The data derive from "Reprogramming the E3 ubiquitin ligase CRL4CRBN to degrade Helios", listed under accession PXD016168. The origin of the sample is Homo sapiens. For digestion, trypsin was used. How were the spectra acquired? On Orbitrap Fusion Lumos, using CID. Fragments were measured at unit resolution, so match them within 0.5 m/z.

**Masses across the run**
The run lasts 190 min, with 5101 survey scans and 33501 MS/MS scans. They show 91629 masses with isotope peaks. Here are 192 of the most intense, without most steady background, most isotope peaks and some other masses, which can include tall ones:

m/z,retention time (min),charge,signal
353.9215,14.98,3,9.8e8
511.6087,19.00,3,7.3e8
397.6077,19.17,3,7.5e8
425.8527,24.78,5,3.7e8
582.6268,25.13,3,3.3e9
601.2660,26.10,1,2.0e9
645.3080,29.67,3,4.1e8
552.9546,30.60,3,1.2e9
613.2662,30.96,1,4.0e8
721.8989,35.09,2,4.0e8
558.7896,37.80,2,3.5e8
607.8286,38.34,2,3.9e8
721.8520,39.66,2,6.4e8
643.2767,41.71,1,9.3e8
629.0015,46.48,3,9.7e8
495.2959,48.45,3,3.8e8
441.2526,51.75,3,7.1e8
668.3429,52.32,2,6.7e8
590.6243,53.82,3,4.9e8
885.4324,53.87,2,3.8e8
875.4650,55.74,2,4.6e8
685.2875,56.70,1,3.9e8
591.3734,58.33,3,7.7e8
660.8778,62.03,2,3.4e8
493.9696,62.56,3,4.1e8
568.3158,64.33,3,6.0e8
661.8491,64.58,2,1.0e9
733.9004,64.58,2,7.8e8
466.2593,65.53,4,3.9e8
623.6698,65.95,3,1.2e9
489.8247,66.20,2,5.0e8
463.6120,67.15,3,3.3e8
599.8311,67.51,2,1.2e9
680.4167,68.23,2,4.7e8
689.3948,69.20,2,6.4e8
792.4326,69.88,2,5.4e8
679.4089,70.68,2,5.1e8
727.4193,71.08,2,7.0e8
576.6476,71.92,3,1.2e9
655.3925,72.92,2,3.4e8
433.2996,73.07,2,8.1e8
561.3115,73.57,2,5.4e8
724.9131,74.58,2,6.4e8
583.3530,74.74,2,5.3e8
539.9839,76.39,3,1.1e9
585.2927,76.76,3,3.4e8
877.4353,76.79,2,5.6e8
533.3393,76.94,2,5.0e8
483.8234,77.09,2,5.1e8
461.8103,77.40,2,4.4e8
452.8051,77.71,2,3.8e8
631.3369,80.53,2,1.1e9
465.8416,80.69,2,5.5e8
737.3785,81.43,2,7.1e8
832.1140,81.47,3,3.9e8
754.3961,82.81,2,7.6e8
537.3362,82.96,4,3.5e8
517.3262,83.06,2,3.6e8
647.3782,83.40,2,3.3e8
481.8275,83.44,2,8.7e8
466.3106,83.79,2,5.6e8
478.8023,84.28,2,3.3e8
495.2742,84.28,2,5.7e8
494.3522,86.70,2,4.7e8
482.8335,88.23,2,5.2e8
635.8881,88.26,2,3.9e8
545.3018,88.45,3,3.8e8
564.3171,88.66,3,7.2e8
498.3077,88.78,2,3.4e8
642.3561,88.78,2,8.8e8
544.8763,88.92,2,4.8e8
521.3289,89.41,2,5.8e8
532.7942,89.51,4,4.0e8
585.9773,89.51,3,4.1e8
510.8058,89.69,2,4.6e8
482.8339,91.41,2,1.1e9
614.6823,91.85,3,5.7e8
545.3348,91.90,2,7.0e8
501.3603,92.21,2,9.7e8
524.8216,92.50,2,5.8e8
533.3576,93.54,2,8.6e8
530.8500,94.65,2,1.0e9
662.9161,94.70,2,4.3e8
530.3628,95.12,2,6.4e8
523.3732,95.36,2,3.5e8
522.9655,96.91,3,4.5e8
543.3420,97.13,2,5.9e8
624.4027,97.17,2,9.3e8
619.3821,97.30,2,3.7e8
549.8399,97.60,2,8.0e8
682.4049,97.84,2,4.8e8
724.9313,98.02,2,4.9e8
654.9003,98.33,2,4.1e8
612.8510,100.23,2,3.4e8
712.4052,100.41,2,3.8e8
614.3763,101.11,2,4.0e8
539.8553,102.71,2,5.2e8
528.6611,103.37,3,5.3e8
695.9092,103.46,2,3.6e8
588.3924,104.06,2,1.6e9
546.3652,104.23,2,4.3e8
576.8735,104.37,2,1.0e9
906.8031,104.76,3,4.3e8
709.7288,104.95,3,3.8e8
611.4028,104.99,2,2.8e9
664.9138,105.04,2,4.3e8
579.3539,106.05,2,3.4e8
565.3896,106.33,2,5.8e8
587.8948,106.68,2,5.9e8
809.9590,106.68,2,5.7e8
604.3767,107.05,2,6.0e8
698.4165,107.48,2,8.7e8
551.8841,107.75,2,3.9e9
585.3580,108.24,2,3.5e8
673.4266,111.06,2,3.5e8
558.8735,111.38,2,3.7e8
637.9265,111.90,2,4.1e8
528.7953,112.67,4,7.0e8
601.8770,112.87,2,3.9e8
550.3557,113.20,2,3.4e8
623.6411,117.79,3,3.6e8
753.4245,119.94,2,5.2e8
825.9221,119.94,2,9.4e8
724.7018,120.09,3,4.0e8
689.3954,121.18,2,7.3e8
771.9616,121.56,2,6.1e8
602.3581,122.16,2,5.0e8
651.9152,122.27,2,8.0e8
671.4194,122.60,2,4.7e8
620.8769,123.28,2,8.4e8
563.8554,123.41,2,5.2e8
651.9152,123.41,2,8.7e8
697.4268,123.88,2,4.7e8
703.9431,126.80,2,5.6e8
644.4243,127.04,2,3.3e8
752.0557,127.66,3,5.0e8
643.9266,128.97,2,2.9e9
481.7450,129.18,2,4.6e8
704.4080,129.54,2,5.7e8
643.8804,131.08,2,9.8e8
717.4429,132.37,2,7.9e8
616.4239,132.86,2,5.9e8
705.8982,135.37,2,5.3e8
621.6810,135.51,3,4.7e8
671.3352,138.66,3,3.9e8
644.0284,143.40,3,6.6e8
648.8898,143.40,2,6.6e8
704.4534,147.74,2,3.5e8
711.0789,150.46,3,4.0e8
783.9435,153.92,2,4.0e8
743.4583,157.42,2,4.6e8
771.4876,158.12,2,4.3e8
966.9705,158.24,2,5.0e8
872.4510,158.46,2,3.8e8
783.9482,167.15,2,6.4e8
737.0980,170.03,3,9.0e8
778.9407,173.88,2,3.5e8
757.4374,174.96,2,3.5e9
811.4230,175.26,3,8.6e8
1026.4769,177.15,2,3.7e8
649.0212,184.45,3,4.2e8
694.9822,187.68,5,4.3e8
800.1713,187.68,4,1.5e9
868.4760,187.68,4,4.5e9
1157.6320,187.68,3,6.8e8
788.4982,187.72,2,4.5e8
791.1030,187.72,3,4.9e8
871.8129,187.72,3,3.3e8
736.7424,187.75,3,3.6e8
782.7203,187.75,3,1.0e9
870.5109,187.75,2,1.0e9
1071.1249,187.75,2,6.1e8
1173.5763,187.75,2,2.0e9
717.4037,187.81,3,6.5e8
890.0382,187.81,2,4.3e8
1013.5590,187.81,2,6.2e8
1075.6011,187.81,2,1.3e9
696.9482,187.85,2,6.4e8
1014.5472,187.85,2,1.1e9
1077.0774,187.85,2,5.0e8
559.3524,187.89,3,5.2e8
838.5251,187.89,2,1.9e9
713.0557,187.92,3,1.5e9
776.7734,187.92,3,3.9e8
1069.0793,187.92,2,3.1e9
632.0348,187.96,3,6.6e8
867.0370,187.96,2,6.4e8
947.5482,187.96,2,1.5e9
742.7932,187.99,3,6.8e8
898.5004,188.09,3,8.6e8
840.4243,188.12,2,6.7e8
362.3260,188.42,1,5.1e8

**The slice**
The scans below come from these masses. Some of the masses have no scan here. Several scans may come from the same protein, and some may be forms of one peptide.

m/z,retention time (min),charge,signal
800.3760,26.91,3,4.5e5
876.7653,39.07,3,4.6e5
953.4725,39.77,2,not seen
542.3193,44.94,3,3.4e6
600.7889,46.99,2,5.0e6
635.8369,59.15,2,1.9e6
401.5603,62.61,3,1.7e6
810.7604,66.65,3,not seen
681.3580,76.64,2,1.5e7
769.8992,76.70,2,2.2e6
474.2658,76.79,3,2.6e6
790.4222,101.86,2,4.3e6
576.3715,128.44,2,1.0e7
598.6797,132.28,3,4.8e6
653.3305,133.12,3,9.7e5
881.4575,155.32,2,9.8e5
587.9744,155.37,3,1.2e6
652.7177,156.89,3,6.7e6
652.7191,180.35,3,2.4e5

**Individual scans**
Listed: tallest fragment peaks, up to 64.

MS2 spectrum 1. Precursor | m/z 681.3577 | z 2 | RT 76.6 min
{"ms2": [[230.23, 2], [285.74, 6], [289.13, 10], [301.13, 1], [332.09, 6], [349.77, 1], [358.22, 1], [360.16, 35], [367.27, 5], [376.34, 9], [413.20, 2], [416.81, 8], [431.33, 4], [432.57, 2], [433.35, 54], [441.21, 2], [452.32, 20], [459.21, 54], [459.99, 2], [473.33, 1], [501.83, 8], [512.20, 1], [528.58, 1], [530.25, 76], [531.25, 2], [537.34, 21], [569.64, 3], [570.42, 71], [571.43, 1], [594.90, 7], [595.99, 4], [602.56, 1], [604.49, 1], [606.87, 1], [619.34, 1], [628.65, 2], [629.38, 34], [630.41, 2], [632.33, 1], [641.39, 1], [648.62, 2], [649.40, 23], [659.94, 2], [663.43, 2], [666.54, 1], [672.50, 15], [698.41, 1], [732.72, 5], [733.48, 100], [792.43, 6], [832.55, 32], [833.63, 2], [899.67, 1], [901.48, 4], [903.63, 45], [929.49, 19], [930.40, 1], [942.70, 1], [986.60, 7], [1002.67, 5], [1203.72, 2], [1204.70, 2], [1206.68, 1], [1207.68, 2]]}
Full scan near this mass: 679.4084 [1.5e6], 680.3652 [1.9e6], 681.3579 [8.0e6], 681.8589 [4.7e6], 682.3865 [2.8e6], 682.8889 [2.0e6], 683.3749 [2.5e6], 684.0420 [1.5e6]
Peptide: (ac)-MDAVAVYHGK(tmt)
Posterior probability: 99%
From: SH2 domain-containing protein 1A (SH2D1A, O60880)
Explained peaks:
733.48: y4
530.25: b5
570.42: y3
433.35: y2
459.21: b4
903.63: y6
360.16: b3
629.38: b6
832.55: y5
537.34: y8++
452.32: y6++
929.49: b8
672.50: parent-H2O++
289.13: b2
376.34: y1
501.83: y7++
416.81: y5++
594.90: y9++
986.60: b9
792.43: b7
332.09: a3
1002.67: y7
901.48: a8
431.33: a4
833.63: y5 13C
531.25: b5 13C
630.41: b6 13C
930.40: b8 13C
571.43: y3 13C

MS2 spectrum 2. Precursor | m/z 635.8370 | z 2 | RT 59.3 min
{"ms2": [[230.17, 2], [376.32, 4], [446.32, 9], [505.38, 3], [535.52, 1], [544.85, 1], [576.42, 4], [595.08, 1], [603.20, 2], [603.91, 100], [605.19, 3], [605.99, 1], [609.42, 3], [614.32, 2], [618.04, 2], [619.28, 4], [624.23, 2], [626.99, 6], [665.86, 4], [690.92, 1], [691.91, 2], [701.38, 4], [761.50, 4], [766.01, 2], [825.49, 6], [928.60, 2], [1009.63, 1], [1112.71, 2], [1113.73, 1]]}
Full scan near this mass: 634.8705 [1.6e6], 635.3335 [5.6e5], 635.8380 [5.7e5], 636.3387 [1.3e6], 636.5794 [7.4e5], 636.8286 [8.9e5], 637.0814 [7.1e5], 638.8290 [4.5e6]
Peptide: (tmt)-LGYM(ox)DLASR
Posterior probability: 90%
From: Leucyl-cystinyl aminopeptidase (LNPEP, Q9UIQ6)
Explained peaks:
446.32: y4
626.99: parent-H2O++
825.49: b5
1009.63: b7

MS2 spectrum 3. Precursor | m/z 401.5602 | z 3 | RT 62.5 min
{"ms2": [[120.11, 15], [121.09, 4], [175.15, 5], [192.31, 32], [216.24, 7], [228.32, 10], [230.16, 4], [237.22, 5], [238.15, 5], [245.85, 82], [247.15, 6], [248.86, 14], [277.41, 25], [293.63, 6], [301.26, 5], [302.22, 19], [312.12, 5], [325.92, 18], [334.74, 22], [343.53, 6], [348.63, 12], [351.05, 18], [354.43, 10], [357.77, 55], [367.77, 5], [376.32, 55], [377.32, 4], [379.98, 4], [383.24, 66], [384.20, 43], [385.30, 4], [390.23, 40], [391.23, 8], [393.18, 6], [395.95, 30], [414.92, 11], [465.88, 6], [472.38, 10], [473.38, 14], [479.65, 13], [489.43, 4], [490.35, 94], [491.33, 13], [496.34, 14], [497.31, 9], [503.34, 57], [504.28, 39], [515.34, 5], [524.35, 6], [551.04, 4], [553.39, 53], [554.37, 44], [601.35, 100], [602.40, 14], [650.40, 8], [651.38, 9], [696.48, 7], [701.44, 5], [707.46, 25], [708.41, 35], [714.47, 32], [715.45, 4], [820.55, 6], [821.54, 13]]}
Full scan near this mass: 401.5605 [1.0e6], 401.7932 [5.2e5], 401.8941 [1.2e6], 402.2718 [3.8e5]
Peptide: (tmt)-C(cam)LFGLHAR
Posterior probability: 99%
From: PHD finger protein 1 (PHF1, O43189)
Explained peaks:
383.24: y3
503.34: b2
553.39: y5
390.23: b1
192.31: y3++
395.95: parent-H2O+++
707.46: b4
277.41: y5++
351.05: y6++
325.92: b3++
120.11: imm F
248.86: y4++
496.34: y4
479.65: b6++
354.43: b4++
650.40: b3
391.23: b1 13C
820.55: b5
175.15: y1

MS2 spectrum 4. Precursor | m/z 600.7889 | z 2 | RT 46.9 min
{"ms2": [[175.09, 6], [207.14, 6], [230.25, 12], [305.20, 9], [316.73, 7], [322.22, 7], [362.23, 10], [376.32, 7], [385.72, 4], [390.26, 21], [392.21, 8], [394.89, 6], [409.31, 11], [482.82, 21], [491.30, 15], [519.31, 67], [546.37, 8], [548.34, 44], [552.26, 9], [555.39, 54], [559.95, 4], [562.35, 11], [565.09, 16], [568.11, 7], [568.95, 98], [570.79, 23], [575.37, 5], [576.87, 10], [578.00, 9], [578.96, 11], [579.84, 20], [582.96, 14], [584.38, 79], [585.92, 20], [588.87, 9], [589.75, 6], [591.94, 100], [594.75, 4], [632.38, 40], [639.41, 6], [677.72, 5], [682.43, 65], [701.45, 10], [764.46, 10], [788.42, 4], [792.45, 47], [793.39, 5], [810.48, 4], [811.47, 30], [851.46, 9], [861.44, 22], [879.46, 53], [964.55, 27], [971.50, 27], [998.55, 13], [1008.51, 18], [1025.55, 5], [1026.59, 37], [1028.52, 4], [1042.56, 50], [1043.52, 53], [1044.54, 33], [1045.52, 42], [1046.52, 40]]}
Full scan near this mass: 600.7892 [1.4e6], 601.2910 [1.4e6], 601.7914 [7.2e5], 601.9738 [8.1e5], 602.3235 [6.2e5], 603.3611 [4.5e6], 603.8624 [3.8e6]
Peptide: (tmt)-C(cam)ELC(cam)SFR
Posterior probability: 99%
From: Zinc finger protein Pegasus (IKZF5, Q9H5V7)
Explained peaks:
591.94: parent-H2O++
519.31: b2
682.43: y5
879.46: b5
792.45: b4
632.38: b3
1026.59: b6
811.47: y6
861.44: b5-H2O
390.26: b1
1008.51: b6-H2O
491.30: a2
998.55: a6
409.31: y3
362.23: a1
764.46: a4
305.20: y2-NH3
552.26: y4-NH3
851.46: a5
392.21: y3-NH3
322.22: y2
175.09: y1

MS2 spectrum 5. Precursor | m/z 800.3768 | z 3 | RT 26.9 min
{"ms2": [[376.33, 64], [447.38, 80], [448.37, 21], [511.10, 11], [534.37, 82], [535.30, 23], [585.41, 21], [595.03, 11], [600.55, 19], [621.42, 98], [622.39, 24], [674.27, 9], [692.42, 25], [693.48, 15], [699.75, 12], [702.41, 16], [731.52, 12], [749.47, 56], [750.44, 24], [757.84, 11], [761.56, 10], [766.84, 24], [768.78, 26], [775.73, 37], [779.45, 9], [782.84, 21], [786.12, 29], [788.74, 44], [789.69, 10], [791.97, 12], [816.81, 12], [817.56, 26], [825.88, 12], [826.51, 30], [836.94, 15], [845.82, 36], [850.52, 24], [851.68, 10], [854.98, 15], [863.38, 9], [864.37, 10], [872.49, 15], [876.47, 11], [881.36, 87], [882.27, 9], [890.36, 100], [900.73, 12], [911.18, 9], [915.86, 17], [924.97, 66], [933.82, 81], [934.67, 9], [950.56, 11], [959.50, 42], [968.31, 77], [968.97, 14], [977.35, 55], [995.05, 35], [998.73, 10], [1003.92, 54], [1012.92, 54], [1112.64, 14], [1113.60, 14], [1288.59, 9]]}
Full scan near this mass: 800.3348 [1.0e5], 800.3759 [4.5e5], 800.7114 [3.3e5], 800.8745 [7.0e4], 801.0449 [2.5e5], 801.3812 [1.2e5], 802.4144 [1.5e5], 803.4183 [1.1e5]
Peptide: TEGTAHSSNTSDVDFTGASSAK(tmt)
Posterior probability: 90%
From: Metal-response element-binding transcription factor 2 (MTF2, Q9Y483)
Explained peaks:
890.36: b18++
621.42: y4
534.37: y3
933.82: b19++
447.38: y2
376.33: y1
749.47: y6
977.35: b20++
1012.92: b21++
775.73: b15++
692.42: y5
850.52: y7
622.39: y4 13C
750.44: y6 13C
535.30: y3 13C
448.37: y2 13C
693.48: y5 13C
1112.64: y9
825.88: b16++
595.03: b12++
757.84: y13++
851.68: y7 13C

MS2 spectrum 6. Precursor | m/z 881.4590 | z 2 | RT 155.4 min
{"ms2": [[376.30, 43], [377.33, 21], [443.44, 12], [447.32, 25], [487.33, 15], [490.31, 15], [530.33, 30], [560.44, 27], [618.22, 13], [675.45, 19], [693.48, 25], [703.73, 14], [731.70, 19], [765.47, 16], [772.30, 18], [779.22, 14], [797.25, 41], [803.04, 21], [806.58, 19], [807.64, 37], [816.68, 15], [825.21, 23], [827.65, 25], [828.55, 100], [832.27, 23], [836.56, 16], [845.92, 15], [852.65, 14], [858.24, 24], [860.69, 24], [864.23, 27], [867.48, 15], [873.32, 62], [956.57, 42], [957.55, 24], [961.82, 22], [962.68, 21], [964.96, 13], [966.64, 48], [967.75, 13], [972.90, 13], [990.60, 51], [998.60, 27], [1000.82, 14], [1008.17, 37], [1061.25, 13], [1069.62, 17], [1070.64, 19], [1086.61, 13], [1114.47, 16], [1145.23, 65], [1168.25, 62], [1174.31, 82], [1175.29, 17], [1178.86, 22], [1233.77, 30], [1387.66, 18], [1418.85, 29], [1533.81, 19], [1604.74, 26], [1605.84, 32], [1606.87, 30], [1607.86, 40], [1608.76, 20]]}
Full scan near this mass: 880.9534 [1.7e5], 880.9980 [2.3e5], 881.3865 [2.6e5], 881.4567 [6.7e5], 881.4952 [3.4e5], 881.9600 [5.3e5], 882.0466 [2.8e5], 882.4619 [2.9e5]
Peptide: (tmt)-DNAYLC(cam)FC(cam)LK(tmt)
Posterior probability: 90%
From: Neurogenic locus notch homolog protein 1 (NOTCH1, P46531)
Explained peaks:
873.32: parent-NH3++
966.64: b6
376.30: y1
956.57: y5
530.33: b3
693.48: b4
957.55: y5 13C
806.58: b5
675.45: b4-H2O
1069.62: y6
967.75: b6 13C

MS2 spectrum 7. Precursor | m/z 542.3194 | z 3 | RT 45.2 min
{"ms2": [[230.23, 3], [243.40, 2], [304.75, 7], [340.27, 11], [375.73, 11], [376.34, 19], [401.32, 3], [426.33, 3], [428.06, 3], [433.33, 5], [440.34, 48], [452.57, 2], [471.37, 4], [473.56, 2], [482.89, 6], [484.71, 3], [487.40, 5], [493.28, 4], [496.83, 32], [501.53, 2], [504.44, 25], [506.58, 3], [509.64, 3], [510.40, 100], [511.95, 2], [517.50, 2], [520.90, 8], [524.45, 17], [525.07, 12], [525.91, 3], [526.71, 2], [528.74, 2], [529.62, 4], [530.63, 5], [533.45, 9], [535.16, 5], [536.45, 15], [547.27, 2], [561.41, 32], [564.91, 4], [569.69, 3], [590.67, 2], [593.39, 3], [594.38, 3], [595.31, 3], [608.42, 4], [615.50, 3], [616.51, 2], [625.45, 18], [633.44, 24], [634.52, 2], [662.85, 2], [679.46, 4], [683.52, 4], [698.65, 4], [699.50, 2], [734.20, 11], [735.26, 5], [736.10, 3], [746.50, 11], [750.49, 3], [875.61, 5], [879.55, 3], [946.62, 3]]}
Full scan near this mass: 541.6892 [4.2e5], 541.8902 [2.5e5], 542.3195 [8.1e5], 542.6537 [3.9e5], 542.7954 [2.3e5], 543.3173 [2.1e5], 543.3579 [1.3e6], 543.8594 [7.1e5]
Peptide: (tmt)-LQHAAELEQK(tmt)
Posterior probability: 99%
From: Inositol 1,4,5-trisphosphate-gated calcium channel ITPR2 (ITPR2, Q14571)
Explained peaks:
440.34: b6++
561.41: b8++
496.83: b7++
504.44: y2
633.44: y3
376.34: y1
625.45: b9++
536.45: parent-H2O+++
375.73: b5++
746.50: y4
340.27: b4++
875.61: y5
487.40: y2-NH3
608.42: b3
471.37: b2
679.46: b4
946.62: y6
879.55: b6
750.49: b5
634.52: y3 13C

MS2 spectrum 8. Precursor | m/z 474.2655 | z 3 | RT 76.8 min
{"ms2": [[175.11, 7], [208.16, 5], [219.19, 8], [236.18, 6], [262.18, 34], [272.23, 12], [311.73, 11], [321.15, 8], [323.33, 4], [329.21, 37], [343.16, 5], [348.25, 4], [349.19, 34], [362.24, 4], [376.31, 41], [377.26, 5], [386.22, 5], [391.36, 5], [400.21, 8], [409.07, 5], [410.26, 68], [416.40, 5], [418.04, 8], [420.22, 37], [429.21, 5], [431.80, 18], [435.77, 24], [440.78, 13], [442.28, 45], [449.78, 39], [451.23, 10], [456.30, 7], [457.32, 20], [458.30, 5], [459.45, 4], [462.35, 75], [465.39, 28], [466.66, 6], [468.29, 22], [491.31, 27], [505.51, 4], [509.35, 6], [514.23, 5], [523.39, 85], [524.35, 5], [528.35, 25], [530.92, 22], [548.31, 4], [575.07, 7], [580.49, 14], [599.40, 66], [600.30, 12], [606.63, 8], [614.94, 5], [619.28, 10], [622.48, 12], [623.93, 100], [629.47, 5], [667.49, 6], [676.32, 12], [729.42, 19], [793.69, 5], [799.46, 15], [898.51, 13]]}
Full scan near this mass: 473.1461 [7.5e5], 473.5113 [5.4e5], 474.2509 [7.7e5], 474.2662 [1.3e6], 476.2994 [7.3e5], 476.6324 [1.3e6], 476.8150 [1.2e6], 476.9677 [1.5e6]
Peptide: (tmt)-M(ox)REHVM(ox)K(tmt)
Posterior probability: 90%
From: Nucleobindin-1 (NUCB1, Q02818)
Explained peaks:
523.39: y2
376.31: y1
449.78: b5++
349.19: a1 or y6+++
262.18: y2++
435.77: y5-H2O++
468.29: parent-H2O+++
799.46: b4
440.78: b5-H2O++
898.51: b5
622.48: y3
311.73: y3++
400.21: b4++
524.35: y2 13C

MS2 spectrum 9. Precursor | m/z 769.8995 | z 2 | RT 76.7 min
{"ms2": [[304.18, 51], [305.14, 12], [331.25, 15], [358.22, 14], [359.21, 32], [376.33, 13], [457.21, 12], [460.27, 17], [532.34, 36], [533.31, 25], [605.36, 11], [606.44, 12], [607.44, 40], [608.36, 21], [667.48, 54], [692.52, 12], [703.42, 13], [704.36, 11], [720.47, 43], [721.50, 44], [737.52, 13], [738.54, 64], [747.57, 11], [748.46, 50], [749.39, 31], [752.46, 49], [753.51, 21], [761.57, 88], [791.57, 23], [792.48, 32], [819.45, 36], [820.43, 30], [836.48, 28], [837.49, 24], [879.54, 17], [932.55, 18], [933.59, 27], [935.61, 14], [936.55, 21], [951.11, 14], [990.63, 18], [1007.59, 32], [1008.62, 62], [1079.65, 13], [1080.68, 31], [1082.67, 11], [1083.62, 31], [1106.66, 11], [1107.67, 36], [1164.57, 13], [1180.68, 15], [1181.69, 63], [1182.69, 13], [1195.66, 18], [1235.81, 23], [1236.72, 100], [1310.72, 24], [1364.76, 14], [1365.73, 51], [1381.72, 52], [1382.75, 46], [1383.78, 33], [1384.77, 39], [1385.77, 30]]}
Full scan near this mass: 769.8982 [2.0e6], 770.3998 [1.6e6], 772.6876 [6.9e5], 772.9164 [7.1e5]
Peptide: (tmt)-ETFIASEVEER
Posterior probability: 99%
From: Lysine-specific demethylase 6B (KDM6B, O15054)
Explained peaks:
304.18: y2
748.46: y6
720.47: b4
607.44: b3
819.45: y7
532.34: y4
359.21: b1
1007.59: b7
749.39: y6 13C
1235.81: b9
791.57: b5
608.36: b3 13C
932.55: y8
460.27: b2
331.25: a1
1180.68: y10
1364.76: b10
1079.65: y9
703.42: b4-NH3
692.52: a4
1106.66: b8

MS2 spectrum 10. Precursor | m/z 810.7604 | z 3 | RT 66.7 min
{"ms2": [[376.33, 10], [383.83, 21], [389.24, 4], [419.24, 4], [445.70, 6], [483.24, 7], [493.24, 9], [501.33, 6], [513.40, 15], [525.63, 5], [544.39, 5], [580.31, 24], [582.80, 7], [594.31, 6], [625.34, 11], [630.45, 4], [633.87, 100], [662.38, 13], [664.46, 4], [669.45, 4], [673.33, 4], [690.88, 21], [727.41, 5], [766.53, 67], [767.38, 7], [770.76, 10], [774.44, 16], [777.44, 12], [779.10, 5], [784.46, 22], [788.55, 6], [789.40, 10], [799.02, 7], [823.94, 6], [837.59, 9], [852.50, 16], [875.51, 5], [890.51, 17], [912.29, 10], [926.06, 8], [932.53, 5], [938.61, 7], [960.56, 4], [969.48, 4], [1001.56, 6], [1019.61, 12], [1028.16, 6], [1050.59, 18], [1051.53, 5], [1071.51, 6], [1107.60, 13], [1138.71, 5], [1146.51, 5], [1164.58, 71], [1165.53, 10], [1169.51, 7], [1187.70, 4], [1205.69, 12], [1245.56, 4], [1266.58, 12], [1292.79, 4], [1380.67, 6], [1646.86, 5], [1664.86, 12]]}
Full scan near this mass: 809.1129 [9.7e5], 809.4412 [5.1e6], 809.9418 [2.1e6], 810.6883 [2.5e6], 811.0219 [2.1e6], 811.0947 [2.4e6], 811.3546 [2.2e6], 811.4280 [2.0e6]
Peptide: (tmt)-VSQTETGSWSAETAPGVHK(tmt)
Posterior probability: 99%
From: SH2 domain-containing protein 1A (SH2D1A, O60880)
Explained peaks:
766.53: y5
383.83: y5++
1050.59: y8-NH3
774.44: b5
513.40: y2
1019.61: b8
1205.69: b9
1664.86: b14
376.33: y1
837.59: y6
767.38: y5 13C
938.61: y7
1028.16: b18++
823.94: b14-H2O++
1001.56: b8-H2O
788.55: b13-H2O++
875.51: b6
1138.71: y9
932.53: b7
1646.86: b14-H2O
544.39: b3
1292.79: b10
419.24: y6++
1187.70: b9-H2O
669.45: y4

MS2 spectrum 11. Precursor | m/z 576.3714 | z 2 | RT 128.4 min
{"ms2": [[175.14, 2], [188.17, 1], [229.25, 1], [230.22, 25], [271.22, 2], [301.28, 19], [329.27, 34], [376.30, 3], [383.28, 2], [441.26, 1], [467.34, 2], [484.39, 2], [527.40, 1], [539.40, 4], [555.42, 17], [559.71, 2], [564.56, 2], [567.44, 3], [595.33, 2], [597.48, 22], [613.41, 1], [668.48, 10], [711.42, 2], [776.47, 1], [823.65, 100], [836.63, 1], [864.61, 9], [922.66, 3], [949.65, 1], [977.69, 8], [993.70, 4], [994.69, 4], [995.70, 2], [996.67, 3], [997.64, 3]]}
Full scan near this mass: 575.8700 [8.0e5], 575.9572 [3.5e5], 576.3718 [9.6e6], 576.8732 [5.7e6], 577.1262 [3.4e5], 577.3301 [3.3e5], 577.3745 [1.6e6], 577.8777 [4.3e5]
Peptide: (tmt)-VPELPVIR
Posterior probability: 99%
From: Lipid droplet-associated hydrolase (LDAH, Q9H6V9)
Explained peaks:
823.65: y7
329.27: b1
597.48: y5
301.28: a1
555.42: b3
668.48: b4
864.61: b6
977.69: b7
567.44: parent-H2O++
484.39: y4
467.34: y4-NH3
175.14: y1
527.40: a3

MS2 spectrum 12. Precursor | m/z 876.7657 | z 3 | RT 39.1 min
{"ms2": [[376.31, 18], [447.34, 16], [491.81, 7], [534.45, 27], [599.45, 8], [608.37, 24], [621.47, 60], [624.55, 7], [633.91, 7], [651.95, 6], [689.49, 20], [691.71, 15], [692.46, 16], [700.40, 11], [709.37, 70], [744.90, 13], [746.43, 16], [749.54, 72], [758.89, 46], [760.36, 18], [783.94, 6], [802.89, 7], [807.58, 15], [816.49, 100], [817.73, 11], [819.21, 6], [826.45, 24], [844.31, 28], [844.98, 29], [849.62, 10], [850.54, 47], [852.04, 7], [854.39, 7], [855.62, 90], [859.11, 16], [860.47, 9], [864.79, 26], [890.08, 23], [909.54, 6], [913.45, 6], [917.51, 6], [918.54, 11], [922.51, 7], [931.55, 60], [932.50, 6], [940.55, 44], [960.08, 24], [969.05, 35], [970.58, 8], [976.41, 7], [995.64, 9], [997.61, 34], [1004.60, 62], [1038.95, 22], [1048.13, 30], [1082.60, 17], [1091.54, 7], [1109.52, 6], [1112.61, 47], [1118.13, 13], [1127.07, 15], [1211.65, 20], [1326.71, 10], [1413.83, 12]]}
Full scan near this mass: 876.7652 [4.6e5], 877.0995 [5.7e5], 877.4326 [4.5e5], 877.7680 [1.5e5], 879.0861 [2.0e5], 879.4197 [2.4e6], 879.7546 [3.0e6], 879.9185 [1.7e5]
Compared with scan 5, the neutral mass is about 229.17 Da heavier. The peaks in common include scan 5's y1, y2, y3, y4, y5, y6, y7 and y9. Shifted by that mass, divided by the ion's charge: scan 5's b12++ to 709.37, b15++ to 890.08, b16++ to 940.55, b18++ to 1004.60, b19++ to 1048.13.
Peptide: (tmt)-TEGTAHSSNTSDVDFTGASSAK(tmt)
Posterior probability: 99%
From: Metal-response element-binding transcription factor 2 (MTF2, Q9Y483)
Explained peaks:
816.49: b14++
749.54: y6
709.37: b12++
1004.60: b18++
621.47: y4
931.55: b16-H2O++
1112.61: y9
850.54: y7
758.89: b13++
940.55: b16++
969.05: b17++
997.61: y8
1048.13: b19++
534.45: y3
608.37: b10++
960.08: b17-H2O++
826.45: b6
890.08: b15++
689.49: b5
1211.65: y10
376.31: y1
1082.60: b20-H2O++
447.34: y2
692.46: y5
1127.07: b21++
807.58: b14-H2O++
1118.13: b21-H2O++
1413.83: y12
700.40: b12-H2O++
849.62: y15-H2O++
1326.71: y11
995.64: b18-H2O++
970.58: y17++
1091.54: b20++
913.45: b7
651.95: b11++

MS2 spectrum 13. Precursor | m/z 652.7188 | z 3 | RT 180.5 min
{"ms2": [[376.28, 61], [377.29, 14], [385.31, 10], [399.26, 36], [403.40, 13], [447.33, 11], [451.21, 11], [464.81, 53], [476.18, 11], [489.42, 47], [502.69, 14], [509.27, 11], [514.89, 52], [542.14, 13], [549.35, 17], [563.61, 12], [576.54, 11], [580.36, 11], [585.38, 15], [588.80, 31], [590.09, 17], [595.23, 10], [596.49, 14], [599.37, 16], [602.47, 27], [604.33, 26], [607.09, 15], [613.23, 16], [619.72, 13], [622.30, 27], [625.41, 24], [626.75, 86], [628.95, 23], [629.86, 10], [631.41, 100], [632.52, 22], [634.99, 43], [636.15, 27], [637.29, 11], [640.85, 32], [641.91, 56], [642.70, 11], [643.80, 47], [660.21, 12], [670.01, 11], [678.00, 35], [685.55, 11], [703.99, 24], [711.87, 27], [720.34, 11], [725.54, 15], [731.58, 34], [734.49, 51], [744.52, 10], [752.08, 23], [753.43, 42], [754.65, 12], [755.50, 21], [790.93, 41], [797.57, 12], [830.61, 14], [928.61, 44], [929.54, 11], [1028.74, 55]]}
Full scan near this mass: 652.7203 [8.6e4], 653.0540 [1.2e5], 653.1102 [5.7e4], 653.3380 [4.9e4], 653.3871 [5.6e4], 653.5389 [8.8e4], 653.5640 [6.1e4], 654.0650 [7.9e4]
Peptide: (tmt)-M(ox)LLGHMPTVELLK(tmt)
Posterior probability: 90%
Could also be: (tmt)-MLLGHM(ox)PTVELLK(tmt) (5%)
From: PCI domain-containing protein 2 (PCID2, Q5JVF3)
Explained peaks (best match):
376.28: y1
1028.74: y7
464.81: b6++
514.89: y7++
489.42: y2
928.61: b6
790.93: b12++ or y12++
399.26: b5++
731.58: y4
602.47: y3
585.38: b3-H2O or y3-NH3
830.61: y5
797.57: b5
929.54: b6 13C
580.36: y8++

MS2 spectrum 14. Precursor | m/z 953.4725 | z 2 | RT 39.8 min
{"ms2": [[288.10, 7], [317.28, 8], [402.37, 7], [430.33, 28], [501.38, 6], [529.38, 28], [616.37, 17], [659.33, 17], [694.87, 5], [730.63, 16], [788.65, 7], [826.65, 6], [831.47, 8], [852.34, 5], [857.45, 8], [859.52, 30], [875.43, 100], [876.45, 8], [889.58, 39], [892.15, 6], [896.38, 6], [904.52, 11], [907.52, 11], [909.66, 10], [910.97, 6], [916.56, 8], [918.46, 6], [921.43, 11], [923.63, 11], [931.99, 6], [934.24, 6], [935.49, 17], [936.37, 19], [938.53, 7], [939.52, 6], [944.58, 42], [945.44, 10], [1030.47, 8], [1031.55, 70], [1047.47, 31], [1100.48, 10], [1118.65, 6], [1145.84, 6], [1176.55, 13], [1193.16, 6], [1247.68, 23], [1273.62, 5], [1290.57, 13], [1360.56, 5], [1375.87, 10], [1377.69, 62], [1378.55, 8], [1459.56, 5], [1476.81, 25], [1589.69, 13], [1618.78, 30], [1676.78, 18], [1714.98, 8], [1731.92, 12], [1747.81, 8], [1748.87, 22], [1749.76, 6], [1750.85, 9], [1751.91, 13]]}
Peptide: (tmt)-SLVSNEGDSEQNEIR
Posterior probability: 99%
From: Inositol 1,4,5-trisphosphate-gated calcium channel ITPR2 (ITPR2, Q14571)
Explained peaks:
875.43: y7
1031.55: b8
1377.69: y12
944.58: parent-H2O++
1047.47: y9
1618.78: b13
859.52: b6
430.33: b2
529.38: b3
1476.81: y13
1247.68: b10
659.33: y5
616.37: b4
1290.57: y11
1589.69: y14
1176.55: y10
1731.92: b14
1100.48: b9-H2O
876.45: y7 13C
317.28: b1
1030.47: y9-NH3
916.56: b7
831.47: a6
1378.55: y12 13C
857.45: y7-H2O
288.10: y2
402.37: a2
1118.65: b9
501.38: a3
1360.56: y12-NH3
1273.62: y11-NH3

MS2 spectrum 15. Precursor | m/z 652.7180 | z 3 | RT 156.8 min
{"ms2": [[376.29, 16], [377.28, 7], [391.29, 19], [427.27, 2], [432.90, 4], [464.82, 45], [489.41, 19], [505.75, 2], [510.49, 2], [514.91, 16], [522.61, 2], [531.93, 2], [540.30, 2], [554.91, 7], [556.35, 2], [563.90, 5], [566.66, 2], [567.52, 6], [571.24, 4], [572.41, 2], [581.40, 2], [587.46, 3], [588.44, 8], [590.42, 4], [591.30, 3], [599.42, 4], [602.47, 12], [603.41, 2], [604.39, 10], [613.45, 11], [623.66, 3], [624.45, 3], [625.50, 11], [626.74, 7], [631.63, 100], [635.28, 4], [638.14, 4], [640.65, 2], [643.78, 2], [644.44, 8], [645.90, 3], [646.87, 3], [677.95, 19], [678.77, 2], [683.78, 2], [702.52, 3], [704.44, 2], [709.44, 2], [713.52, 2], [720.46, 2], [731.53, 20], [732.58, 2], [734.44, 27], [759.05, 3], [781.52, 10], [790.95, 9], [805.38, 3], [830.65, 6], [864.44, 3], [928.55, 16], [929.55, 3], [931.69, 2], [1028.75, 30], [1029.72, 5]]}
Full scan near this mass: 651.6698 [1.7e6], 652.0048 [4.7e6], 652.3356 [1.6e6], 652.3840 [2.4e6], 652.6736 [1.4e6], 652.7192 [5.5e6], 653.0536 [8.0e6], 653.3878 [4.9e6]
The same precursor as scan 13, but 24 min earlier. A modification may sit on another residue here, which would move the fragments between the two sites. Shared peaks include scan 13's b6++, y1, y2, y3, y4, y5, y7 and y7++.
Peptide: (tmt)-MLLGHM(ox)PTVELLK(tmt)
Posterior probability: 99%
From: PCI domain-containing protein 2 (PCID2, Q5JVF3)
Explained peaks:
464.82: b6++
1028.75: y7
734.44: b11++
731.53: y4
677.95: b10++
489.41: y2
391.29: b5++
928.55: b6
376.29: y1
514.91: y7++
602.47: y3
613.45: b9++
781.52: b5
604.39: b9-H2O++
790.95: b12++
588.44: y8++
644.44: b4
830.65: y5
1029.72: y7 13C
563.90: b8++
929.55: b6 13C
587.46: b3
603.41: y3 13C
732.58: y4 13C
931.69: y6

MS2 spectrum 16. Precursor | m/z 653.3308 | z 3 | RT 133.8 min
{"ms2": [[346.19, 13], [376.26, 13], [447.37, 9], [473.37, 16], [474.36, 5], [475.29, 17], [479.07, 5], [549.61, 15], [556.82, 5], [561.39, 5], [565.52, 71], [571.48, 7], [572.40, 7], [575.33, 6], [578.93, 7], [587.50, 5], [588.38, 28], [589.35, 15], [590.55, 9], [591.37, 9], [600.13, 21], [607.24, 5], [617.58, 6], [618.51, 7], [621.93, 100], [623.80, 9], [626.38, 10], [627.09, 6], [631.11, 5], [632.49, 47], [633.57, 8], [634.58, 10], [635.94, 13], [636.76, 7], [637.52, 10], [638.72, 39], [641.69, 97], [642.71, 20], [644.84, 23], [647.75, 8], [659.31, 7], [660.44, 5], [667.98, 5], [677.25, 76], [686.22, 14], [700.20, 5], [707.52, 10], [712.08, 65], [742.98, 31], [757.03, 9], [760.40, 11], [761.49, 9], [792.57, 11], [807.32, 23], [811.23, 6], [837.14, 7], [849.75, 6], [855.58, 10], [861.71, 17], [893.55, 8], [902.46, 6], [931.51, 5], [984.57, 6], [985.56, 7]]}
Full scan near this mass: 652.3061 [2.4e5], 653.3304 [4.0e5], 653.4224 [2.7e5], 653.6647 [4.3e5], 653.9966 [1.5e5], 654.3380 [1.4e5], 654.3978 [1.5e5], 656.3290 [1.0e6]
Peptide: (tmt)-YLTM(ox)DDLTTALEGNR
Posterior probability: 99%
From: Branched-chain-amino-acid aminotransferase, cytosolic (BCAT1, P54687)
Explained peaks:
641.69: b9-H2O++
588.38: y5
600.13: b8++
475.29: y4
549.61: b7++
686.22: b10++
346.19: y3
760.40: y7
659.31: y6
984.57: b6

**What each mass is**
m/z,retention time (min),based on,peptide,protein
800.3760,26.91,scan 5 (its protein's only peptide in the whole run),TEGTAHSSNTSDVDFTGASSAK(tmt),MTF2 (rests on one peptide)
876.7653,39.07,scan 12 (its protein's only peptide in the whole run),(tmt)-TEGTAHSSNTSDVDFTGASSAK(tmt),MTF2 (rests on one peptide)
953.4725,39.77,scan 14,(tmt)-SLVSNEGDSEQNEIR,ITPR2
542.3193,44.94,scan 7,(tmt)-LQHAAELEQK(tmt),ITPR2
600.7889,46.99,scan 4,(tmt)-C(cam)ELC(cam)SFR,IKZF5
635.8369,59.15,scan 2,(tmt)-LGYM(ox)DLASR,LNPEP
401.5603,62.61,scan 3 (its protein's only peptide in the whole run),(tmt)-C(cam)LFGLHAR,PHF1 (rests on one peptide)
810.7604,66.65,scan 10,(tmt)-VSQTETGSWSAETAPGVHK(tmt),SH2D1A
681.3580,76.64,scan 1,(ac)-MDAVAVYHGK(tmt),SH2D1A
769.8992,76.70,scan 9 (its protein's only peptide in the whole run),(tmt)-ETFIASEVEER,KDM6B (rests on one peptide)
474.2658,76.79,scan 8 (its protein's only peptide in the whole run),(tmt)-M(ox)REHVM(ox)K(tmt),NUCB1 (rests on one peptide)
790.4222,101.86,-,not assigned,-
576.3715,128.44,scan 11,(tmt)-VPELPVIR,LDAH
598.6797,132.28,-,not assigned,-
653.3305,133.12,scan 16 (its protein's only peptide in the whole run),(tmt)-YLTM(ox)DDLTTALEGNR,BCAT1 (rests on one peptide)
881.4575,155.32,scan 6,(tmt)-DNAYLC(cam)FC(cam)LK(tmt),NOTCH1
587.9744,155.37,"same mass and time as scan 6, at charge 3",(tmt)-DNAYLC(cam)FC(cam)LK(tmt),NOTCH1
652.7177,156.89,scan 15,(tmt)-MLLGHM(ox)PTVELLK(tmt),PCID2
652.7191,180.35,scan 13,(tmt)-M(ox)LLGHMPTVELLK(tmt) (site uncertain),PCID2

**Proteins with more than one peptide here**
- Scans 1 and 10: 2 peptides of SH2 domain-containing protein 1A (SH2D1A, O60880). These scans cover residues 1-10 and 56-74 of its 128 residues.
- Scans 7 and 14: 2 peptides of Inositol 1,4,5-trisphosphate-gated calcium channel ITPR2 (ITPR2, Q14571). These scans cover residues 92-101 and 2633-2647 of its 2701 residues.